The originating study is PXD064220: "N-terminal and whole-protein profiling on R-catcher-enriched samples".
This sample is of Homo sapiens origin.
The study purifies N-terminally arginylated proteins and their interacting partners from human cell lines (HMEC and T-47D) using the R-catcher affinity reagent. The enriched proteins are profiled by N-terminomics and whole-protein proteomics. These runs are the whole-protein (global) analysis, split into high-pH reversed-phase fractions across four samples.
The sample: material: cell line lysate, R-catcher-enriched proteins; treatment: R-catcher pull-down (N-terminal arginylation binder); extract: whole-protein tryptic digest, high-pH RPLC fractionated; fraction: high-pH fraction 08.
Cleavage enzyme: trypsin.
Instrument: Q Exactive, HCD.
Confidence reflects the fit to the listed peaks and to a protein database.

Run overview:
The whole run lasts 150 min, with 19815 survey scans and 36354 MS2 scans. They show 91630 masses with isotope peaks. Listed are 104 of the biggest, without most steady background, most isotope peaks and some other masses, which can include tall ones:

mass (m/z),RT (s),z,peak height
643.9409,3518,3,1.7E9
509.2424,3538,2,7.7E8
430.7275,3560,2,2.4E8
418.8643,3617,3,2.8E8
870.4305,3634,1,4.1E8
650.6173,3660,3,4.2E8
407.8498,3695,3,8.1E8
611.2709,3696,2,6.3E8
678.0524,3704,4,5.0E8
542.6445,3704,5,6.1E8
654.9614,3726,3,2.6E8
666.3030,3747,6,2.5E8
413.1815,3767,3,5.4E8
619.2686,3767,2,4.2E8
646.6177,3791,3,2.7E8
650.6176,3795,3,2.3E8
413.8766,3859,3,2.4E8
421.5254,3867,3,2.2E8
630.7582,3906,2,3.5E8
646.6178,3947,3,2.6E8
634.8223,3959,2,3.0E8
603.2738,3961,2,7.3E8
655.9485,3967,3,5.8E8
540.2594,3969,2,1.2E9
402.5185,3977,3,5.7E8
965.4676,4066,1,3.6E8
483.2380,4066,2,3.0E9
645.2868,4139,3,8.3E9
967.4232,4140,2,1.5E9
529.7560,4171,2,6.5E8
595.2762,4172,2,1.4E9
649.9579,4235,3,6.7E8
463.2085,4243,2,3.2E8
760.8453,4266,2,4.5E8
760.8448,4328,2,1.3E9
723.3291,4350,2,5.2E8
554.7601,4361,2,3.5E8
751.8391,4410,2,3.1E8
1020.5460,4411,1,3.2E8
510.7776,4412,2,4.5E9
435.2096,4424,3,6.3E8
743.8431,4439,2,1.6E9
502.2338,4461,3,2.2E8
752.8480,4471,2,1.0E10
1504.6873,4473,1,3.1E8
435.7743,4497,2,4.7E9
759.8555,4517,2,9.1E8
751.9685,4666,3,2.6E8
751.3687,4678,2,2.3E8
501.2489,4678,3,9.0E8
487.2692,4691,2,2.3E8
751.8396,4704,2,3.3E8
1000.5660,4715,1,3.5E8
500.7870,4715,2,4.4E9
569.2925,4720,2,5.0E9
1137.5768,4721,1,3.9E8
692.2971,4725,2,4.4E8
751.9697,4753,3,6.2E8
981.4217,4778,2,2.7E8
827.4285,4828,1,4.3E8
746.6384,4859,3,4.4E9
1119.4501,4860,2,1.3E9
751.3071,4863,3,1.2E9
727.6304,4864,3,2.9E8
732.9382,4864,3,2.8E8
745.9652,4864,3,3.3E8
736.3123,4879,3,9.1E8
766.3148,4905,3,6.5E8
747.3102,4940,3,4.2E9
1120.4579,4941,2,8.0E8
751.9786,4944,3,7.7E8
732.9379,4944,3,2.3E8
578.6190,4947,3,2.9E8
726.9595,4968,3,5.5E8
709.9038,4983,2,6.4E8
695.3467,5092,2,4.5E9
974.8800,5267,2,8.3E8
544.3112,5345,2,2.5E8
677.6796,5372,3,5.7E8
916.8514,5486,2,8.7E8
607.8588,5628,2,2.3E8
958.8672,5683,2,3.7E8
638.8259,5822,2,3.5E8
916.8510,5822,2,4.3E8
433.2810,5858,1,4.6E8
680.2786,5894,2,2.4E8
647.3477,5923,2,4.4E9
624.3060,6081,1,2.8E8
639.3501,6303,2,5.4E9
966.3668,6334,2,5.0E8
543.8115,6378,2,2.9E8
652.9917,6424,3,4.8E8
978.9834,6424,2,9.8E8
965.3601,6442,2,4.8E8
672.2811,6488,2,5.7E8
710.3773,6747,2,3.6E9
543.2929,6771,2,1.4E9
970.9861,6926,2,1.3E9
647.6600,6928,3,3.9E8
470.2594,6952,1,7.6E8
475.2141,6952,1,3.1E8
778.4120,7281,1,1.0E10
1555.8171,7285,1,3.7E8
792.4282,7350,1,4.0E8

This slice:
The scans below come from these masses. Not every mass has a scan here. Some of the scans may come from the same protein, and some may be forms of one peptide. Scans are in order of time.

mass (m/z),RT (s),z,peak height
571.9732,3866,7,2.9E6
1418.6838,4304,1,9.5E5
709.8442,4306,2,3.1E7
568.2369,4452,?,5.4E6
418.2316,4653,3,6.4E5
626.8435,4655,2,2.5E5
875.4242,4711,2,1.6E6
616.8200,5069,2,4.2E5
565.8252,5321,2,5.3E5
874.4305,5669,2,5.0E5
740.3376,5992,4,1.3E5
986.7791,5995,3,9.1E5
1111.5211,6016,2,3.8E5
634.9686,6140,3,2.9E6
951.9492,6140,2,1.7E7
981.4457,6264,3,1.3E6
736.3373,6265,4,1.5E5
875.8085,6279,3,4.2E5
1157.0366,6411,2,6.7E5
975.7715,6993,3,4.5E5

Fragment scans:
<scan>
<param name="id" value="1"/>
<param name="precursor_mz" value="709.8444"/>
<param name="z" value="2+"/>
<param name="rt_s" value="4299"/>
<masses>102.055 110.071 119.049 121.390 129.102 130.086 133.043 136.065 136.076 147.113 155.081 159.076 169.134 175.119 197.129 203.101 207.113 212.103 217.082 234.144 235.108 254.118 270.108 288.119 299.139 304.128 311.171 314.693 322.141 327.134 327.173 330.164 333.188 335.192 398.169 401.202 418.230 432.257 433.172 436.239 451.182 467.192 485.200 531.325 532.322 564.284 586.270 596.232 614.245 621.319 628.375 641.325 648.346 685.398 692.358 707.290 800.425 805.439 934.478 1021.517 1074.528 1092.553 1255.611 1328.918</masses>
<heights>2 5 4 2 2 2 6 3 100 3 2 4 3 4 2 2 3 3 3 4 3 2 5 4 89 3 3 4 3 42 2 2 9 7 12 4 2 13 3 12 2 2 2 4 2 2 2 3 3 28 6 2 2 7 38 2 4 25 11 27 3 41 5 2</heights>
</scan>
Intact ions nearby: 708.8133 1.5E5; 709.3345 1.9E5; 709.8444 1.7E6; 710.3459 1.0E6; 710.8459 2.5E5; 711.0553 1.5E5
Assignment: YYASEIAGQTTSK
Estimated confidence: secure, 99%
From: Short/branched chain specific acyl-CoA dehydrogenase, mitochondrial (ACADSB, P45954)
Fragment annotation: 147.113 -> y1; 234.144 -> y2; 335.192 -> y3; 436.239 -> y4; 621.319 -> y6; 692.358 -> y7; 805.439 -> y8; 934.478 -> y9; 1021.517 -> y10; 1092.553 -> y11; 1255.611 -> y12; 327.134 -> b2; 398.169 -> b3; 485.200 -> b4; 614.245 -> b5; 129.102 -> y1-H2O; 130.086 -> y1-NH3; 418.230 -> y4-H2O; 1074.528 -> y11-H2O; 467.192 -> b4-H2O; 596.232 -> b5-H2O; 299.139 -> a2; 159.076 -> internal AS; 203.101 -> internal TT; 207.113 -> internal YA-CO; 217.082 -> internal SE; 235.108 -> internal YA; 270.108 -> internal ASE-H2O; 288.119 -> internal ASE; 304.128 -> internal YAS-H2O; 322.141 -> internal YAS; 330.164 -> internal SEI; 401.202 -> internal ASEI; 451.182 -> internal YASE; 102.055 -> Imm-E; 136.076 -> Imm-Y

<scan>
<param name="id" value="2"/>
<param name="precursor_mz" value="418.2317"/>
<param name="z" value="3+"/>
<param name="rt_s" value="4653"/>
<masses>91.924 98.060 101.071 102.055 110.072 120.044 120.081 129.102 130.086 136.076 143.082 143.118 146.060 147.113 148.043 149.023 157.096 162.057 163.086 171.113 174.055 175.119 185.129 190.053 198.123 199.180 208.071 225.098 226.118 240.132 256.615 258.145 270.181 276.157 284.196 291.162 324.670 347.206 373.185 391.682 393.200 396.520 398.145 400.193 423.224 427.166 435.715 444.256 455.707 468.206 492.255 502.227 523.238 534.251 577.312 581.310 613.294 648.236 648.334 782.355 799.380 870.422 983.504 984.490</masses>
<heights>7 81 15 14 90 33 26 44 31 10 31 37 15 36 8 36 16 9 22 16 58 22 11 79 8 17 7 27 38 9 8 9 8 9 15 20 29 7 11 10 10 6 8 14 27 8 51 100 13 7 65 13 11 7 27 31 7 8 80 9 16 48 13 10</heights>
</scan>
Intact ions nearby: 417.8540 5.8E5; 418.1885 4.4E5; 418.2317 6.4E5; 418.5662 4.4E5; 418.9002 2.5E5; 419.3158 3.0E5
Assignment: VGIIAW(diox)HPTAR
Estimated confidence: probable, 90%
From: Coronin-1B (CORO1B, Q9BR76)
Fragment annotation: 175.119 -> y1; 347.206 -> y3; 444.256 -> y4; 581.310 -> y5; 291.162 -> y5 2+; 799.380 -> y6; 400.193 -> y6 2+; 870.422 -> y7; 435.715 -> y7 2+; 983.504 -> y8; 492.255 -> y8 2+; 577.312 -> y10 2+; 157.096 -> b2; 270.181 -> b3; 782.355 -> y6-NH3; 391.682 -> y6-NH3 2+; 129.102 -> a2; 284.196 -> internal GII; 110.072 -> Imm-H

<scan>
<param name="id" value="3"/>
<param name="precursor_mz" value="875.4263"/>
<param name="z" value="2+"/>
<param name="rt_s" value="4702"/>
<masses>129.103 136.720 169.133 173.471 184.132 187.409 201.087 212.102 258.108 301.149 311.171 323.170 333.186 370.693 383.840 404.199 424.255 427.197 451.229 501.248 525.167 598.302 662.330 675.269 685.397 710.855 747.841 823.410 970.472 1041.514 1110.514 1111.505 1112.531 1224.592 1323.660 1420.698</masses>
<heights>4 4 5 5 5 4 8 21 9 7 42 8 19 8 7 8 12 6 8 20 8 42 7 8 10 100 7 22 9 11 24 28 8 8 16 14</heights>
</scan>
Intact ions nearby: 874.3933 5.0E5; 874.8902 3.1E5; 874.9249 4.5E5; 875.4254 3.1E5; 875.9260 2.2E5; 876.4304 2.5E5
Assignment: AEGAPPQQGPFAPPPC(cam)K selected as M+1
Estimated confidence: secure, 99%
From: Progesterone receptor (PGR, P06401)
Fragment annotation: 404.199 -> y3; 501.248 -> y4; 598.302 -> y5; 970.472 -> y9; 1323.660 -> y12; 662.330 -> y12 2+; 1420.698 -> y13; 710.855 -> y13 2+; 201.087 -> b2; 258.108 -> b3; 129.103 -> y1-H2O; 323.170 -> internal PPQ; 451.229 -> internal PPQQ

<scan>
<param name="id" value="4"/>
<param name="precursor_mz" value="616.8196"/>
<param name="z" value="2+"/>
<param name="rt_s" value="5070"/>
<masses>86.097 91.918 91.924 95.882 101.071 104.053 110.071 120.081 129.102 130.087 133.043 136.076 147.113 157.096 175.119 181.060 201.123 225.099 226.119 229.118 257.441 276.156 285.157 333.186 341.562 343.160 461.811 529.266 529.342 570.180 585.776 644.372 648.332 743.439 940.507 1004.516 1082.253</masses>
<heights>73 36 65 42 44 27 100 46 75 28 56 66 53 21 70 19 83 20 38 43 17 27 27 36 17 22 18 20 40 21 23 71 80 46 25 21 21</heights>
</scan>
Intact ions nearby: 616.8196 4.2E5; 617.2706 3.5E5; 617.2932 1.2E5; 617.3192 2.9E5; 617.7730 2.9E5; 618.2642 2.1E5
Assignment: VENM(ox)VDQLLR
Estimated confidence: probable, 95%
From: Isoleucine--tRNA ligase, cytoplasmic (IARS1, P41252)
Fragment annotation: 175.119 -> y1; 529.342 -> y4; 644.372 -> y5; 743.439 -> y6; 1004.516 -> y8; 229.118 -> b2; 343.160 -> b3; 201.123 -> a2; 86.097 -> Imm-L/I; 101.071 -> Imm-Q; 104.053 -> Imm-M

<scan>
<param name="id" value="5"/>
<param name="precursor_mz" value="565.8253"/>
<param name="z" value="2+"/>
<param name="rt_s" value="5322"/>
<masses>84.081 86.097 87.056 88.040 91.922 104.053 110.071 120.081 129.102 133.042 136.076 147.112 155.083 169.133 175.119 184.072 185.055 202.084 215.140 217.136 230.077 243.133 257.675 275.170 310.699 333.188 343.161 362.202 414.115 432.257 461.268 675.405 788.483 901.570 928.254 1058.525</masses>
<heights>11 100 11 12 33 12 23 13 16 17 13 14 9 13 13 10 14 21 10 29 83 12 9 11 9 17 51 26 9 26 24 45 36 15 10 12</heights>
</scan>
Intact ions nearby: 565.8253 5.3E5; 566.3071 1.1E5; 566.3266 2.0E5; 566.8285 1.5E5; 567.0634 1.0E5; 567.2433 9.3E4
Assignment: NDIITIVSQK
Estimated confidence: secure, 99%
From: Small G protein signaling modulator 3 (SGSM3, Q96HU1)
Fragment annotation: 147.112 -> y1; 275.170 -> y2; 362.202 -> y3; 461.268 -> y4; 675.405 -> y6; 788.483 -> y7; 901.570 -> y8; 230.077 -> b2; 343.161 -> b3; 129.102 -> y1-H2O; 87.056 -> a1; 202.084 -> a2; 215.140 -> internal IT; 84.081 -> Imm-K-NH3; 86.097 -> Imm-L/I; 88.040 -> Imm-D

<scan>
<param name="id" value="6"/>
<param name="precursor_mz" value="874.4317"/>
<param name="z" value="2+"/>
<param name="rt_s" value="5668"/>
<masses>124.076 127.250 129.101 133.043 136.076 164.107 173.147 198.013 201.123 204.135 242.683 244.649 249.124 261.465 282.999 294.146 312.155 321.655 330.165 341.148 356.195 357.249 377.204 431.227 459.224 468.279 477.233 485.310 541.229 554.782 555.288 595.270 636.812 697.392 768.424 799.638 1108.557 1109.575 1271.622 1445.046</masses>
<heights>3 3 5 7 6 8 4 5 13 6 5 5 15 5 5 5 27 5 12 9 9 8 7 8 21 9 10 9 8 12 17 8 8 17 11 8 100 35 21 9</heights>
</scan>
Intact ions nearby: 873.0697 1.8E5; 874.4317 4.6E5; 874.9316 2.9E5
Assignment: EVTFYPQDAPDQPLK
Estimated confidence: secure, 99%
From: Glutathione-specific gamma-glutamylcyclotransferase 1 (CHAC1, Q9BUX1)
Fragment annotation: 357.249 -> y3; 485.310 -> y4; 697.392 -> y6; 768.424 -> y7; 1108.557 -> y10; 554.782 -> y10 2+; 1271.622 -> y11; 330.165 -> b3; 477.233 -> b4; 129.101 -> y1-H2O; 468.279 -> y4-NH3; 312.155 -> b3-H2O; 459.224 -> b4-H2O; 201.123 -> a2; 249.124 -> internal TF; 341.148 -> internal PQD; 136.076 -> Imm-Y

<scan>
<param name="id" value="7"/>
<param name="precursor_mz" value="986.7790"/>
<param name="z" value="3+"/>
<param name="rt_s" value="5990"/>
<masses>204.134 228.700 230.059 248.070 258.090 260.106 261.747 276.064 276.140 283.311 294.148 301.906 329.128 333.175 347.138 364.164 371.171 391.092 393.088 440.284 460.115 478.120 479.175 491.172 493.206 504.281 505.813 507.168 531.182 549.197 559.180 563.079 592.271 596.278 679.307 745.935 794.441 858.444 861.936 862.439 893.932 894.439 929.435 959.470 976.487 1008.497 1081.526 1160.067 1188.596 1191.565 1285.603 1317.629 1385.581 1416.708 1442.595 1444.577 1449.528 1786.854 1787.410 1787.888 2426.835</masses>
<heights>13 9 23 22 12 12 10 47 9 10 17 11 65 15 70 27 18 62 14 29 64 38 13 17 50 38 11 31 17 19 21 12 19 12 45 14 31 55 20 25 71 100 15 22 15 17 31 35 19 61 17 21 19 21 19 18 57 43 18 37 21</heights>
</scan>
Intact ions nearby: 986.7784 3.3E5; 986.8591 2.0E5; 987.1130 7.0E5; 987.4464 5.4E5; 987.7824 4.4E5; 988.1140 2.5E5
Assignment: C(cam)DDSVGYFVEPC(cam)IVESKDPQEPIM(ox)K
Estimated confidence: secure, 99%
From: Delta-1-pyrroline-5-carboxylate dehydrogenase, mitochondrial (ALDH4A1, P30038)
Fragment annotation: 294.148 -> y2; 504.281 -> y4; 858.444 -> y7; 1188.596 -> y10; 1317.629 -> y11; 1416.708 -> y12; 1786.854 -> y15; 893.932 -> y15 2+; 1081.526 -> y18 2+; 1191.565 -> y20 2+; 276.064 -> b2; 391.092 -> b3; 478.120 -> b4; 440.284 -> y4-CH4SO; 794.441 -> y7-CH4SO; 861.936 -> y15-CH4SO 2+; 460.115 -> b4-H2O; 559.180 -> b5-H2O; 248.070 -> a2; 371.171 -> internal PC(cam)I; 862.439 -> y15-CH4SO 2+ M+1; 894.439 -> y15 2+ M+1

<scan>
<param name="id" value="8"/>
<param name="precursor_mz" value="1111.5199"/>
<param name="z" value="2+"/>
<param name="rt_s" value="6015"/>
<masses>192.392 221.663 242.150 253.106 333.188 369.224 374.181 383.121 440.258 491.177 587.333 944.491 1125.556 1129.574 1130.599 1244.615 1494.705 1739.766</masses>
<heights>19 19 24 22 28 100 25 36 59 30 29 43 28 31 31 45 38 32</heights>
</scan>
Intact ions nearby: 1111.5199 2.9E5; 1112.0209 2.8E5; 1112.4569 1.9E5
Assignment: QLLEDESYDGGAGAASAFAPPR
Estimated confidence: probable, 90%
From: Progesterone receptor (PGR, P06401)
Fragment annotation: 369.224 -> y3; 440.258 -> y4; 587.333 -> y5; 944.491 -> y10; 1129.574 -> y13; 1244.615 -> y14; 1494.705 -> y16; 242.150 -> b2

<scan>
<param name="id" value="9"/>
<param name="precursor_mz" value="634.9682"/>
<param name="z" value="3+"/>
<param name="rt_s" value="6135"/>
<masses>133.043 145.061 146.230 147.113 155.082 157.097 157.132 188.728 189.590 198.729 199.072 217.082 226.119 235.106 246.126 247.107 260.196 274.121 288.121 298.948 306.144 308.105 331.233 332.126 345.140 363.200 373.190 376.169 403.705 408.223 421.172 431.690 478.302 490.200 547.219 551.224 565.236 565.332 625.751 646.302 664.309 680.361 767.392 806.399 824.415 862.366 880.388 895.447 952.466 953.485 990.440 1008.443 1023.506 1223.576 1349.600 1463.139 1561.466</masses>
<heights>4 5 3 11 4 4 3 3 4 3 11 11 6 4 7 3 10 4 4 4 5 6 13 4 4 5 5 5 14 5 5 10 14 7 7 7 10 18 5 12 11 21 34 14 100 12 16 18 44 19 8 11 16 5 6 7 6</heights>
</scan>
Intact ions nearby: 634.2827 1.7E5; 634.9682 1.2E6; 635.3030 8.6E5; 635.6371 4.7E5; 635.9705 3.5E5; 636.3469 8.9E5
Assignment: VGSFC(cam)LSEAGAGSDSFALK
Estimated confidence: secure, 99%
From: Short/branched chain specific acyl-CoA dehydrogenase, mitochondrial (ACADSB, P45954)
Fragment annotation: 147.113 -> y1; 260.196 -> y2; 331.233 -> y3; 478.302 -> y4; 565.332 -> y5; 680.361 -> y6; 767.392 -> y7; 824.415 -> y8; 895.447 -> y9; 952.466 -> y10; 1023.506 -> y11; 157.097 -> b2; 551.224 -> b5; 664.309 -> b6; 880.388 -> b8; 1008.443 -> b10; 806.399 -> y8-H2O; 403.705 -> y8-H2O 2+; 226.119 -> b3-H2O; 373.190 -> b4-H2O; 646.302 -> b6-H2O; 862.366 -> b8-H2O; 990.440 -> b10-H2O; 145.061 -> internal GS; 199.072 -> internal SE-H2O; 217.082 -> internal SE; 235.106 -> internal SF; 246.126 -> internal C(cam)L-CO; 274.121 -> internal C(cam)L; 306.144 -> internal SFA; 308.105 -> internal FC(cam); 345.140 -> internal SEAG; 421.172 -> internal DSFA; 133.043 -> Imm-C(cam)

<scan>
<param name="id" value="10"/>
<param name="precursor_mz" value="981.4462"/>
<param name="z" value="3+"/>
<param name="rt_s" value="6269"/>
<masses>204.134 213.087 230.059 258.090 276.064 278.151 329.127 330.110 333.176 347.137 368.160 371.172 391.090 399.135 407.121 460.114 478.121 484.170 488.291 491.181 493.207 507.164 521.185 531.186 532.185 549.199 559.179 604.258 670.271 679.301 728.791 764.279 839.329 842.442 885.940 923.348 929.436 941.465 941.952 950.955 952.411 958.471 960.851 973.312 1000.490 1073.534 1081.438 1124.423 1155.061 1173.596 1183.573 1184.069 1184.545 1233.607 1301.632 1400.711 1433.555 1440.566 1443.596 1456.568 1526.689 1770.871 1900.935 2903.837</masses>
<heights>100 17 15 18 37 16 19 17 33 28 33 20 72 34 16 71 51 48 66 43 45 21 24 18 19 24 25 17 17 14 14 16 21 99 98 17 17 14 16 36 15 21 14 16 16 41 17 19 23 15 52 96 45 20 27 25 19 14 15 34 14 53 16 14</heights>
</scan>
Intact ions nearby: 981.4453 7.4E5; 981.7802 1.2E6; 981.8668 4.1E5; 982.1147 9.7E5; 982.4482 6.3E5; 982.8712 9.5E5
Against scan 7, this peptide measures about 16.00 Da lighter. The peaks in common include scan 7's b2, b3 and b4. Moved by the same mass: that scan's y2 to 278.151, y4 to 488.291, y7 to 842.442, y11 to 1301.632, y12 to 1400.711.
Assignment: C(cam)DDSVGYFVEPC(cam)IVESKDPQEPIMK
Estimated confidence: secure, 99%
From: Delta-1-pyrroline-5-carboxylate dehydrogenase, mitochondrial (ALDH4A1, P30038)
Fragment annotation: 278.151 -> y2; 488.291 -> y4; 842.442 -> y7; 1301.632 -> y11; 1400.711 -> y12; 1770.871 -> y15; 885.940 -> y15 2+; 1073.534 -> y18 2+; 1155.061 -> y19 2+; 1183.573 -> y20 2+; 276.064 -> b2; 391.090 -> b3; 478.121 -> b4; 941.465 -> y16-H2O 2+; 941.952 -> y16-NH3 2+; 460.114 -> b4-H2O; 559.179 -> b5-H2O; 368.160 -> internal GYF; 371.172 -> internal PC(cam)I; 1184.069 -> y20 2+ M+1

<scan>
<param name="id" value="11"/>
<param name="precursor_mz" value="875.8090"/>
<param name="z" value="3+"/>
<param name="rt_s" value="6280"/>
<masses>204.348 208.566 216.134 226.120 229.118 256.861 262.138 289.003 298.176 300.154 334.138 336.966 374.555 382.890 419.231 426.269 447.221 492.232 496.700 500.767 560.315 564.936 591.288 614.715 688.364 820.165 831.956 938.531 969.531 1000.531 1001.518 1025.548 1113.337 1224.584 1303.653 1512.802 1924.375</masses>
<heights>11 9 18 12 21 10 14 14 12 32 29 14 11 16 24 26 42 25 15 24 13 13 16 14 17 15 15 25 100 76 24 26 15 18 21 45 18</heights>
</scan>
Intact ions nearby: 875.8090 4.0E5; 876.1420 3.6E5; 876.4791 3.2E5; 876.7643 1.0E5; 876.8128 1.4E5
Assignment: LDAFLQPLSKPLSSQPQAIVTEDK
Estimated confidence: probable, 90%
From: DNA mismatch repair protein Mlh1 (MLH1, P40692)
Fragment annotation: 262.138 -> y2; 492.232 -> y4; 591.288 -> y5; 1000.531 -> y9; 500.767 -> y9 2+; 1512.802 -> y14; 969.531 -> y18 2+; 229.118 -> b2; 300.154 -> b3; 447.221 -> b4; 560.315 -> b5; 688.364 -> b6; 419.231 -> a4; 216.134 -> internal SK; 226.120 -> internal QP; 298.176 -> internal PLS; 334.138 -> internal DAF; 426.269 -> internal PLSK

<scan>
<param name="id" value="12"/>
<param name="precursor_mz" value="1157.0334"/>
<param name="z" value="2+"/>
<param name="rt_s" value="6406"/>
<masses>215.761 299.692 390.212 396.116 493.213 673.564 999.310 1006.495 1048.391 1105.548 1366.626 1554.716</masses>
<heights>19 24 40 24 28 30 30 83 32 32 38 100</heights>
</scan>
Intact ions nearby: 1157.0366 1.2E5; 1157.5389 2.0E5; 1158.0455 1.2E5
Assignment: VASEDSGLSTC(cam)TVGLW(diox)IDAGSR
Estimated confidence: outside chance, 35%
From: Mitochondrial-processing peptidase subunit beta (PMPCB, O75439), if the peptide is right
Fragment annotation: 390.212 -> y4; 1006.495 -> y9; 1105.548 -> y10; 1366.626 -> y12; 1554.716 -> y14

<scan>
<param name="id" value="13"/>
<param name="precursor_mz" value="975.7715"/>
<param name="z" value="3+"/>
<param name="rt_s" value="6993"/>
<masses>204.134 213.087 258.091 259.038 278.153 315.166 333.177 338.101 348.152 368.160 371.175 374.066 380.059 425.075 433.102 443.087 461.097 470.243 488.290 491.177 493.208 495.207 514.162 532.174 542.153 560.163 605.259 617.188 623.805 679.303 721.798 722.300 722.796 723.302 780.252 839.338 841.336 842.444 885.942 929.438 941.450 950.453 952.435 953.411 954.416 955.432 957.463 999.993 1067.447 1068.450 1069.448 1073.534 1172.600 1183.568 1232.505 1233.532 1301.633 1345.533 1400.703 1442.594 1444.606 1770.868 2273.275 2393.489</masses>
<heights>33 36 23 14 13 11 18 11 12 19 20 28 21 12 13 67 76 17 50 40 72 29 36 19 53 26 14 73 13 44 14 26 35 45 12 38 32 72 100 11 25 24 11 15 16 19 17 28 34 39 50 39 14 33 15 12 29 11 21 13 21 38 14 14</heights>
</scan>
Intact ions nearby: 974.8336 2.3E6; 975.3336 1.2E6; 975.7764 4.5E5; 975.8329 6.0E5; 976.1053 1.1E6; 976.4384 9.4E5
Against scan 10, this peptide measures about 17.02 Da lighter. Recurring here: that scan's y4, y7, y11, y12, y15, y15 2+, y18 2+ and y20 2+. Shifted by that mass: scan 10's b2 to 259.038, b3 to 374.066, b4 to 461.097.
Assignment: C(pyrocam)DDSVGYFVEPC(cam)IVESKDPQEPIMK
Estimated confidence: favoured, 75%
From: Delta-1-pyrroline-5-carboxylate dehydrogenase, mitochondrial (ALDH4A1, P30038), if the peptide is right
Fragment annotation: 278.153 -> y2; 488.290 -> y4; 842.444 -> y7; 957.463 -> y8; 1172.600 -> y10; 1301.633 -> y11; 1400.703 -> y12; 1770.868 -> y15; 885.942 -> y15 2+; 950.453 -> y16 2+; 999.993 -> y17 2+; 1073.534 -> y18 2+; 1183.568 -> y20 2+; 259.038 -> b2; 374.066 -> b3; 461.097 -> b4; 560.163 -> b5; 617.188 -> b6; 780.252 -> b7; 941.450 -> y16-H2O 2+; 443.087 -> b4-H2O; 542.153 -> b5-H2O; 433.102 -> a4; 532.174 -> a5; 213.087 -> internal DP; 258.091 -> internal PC(cam); 368.160 -> internal GYF; 371.175 -> internal PC(cam)I; 470.243 -> internal PC(cam)IV

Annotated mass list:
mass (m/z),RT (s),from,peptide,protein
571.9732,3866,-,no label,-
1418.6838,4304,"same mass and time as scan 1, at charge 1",YYASEIAGQTTSK,ACADSB
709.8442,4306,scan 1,YYASEIAGQTTSK,ACADSB
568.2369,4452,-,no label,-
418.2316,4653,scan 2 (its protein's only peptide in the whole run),VGIIAW(diox)HPTAR,CORO1B (rests on one peptide)
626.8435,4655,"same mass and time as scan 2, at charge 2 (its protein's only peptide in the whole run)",VGIIAW(diox)HPTAR,CORO1B (rests on one peptide)
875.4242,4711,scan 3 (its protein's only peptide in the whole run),AEGAPPQQGPFAPPPC(cam)K selected as M+1,PGR (rests on one peptide)
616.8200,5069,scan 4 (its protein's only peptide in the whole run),VENM(ox)VDQLLR,IARS1 (rests on one peptide)
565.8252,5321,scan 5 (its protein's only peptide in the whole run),NDIITIVSQK,SGSM3 (rests on one peptide)
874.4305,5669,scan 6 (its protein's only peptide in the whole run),EVTFYPQDAPDQPLK,CHAC1 (rests on one peptide)
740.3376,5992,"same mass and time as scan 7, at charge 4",C(cam)DDSVGYFVEPC(cam)IVESKDPQEPIM(ox)K,ALDH4A1
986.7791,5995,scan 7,C(cam)DDSVGYFVEPC(cam)IVESKDPQEPIM(ox)K,ALDH4A1
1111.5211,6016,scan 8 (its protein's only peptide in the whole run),QLLEDESYDGGAGAASAFAPPR,PGR (rests on one peptide)
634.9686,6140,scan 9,VGSFC(cam)LSEAGAGSDSFALK,ACADSB
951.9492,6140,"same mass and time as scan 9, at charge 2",VGSFC(cam)LSEAGAGSDSFALK,ACADSB
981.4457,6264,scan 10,C(cam)DDSVGYFVEPC(cam)IVESKDPQEPIMK,ALDH4A1
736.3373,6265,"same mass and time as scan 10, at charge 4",C(cam)DDSVGYFVEPC(cam)IVESKDPQEPIMK,ALDH4A1
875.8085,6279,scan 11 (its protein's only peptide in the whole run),LDAFLQPLSKPLSSQPQAIVTEDK,MLH1 (rests on one peptide)
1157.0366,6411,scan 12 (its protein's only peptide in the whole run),VASEDSGLSTC(cam)TVGLW(diox)IDAGSR (only a guess),"PMPCB, if the peptide is right (rests on one peptide)"
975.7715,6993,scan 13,C(pyrocam)DDSVGYFVEPC(cam)IVESKDPQEPIMK (uncertain),"ALDH4A1, if the peptide is right"

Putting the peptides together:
- Scans 1 and 9: 2 peptides of Short/branched chain specific acyl-CoA dehydrogenase, mitochondrial (ACADSB, P45954). These scans cover residues 171-189 and 372-384 of its 432 residues.
- Scans 3 and 8: 2 peptides of Progesterone receptor (PGR, P06401). These scans cover residues 322-343 and 465-481 of its 933 residues.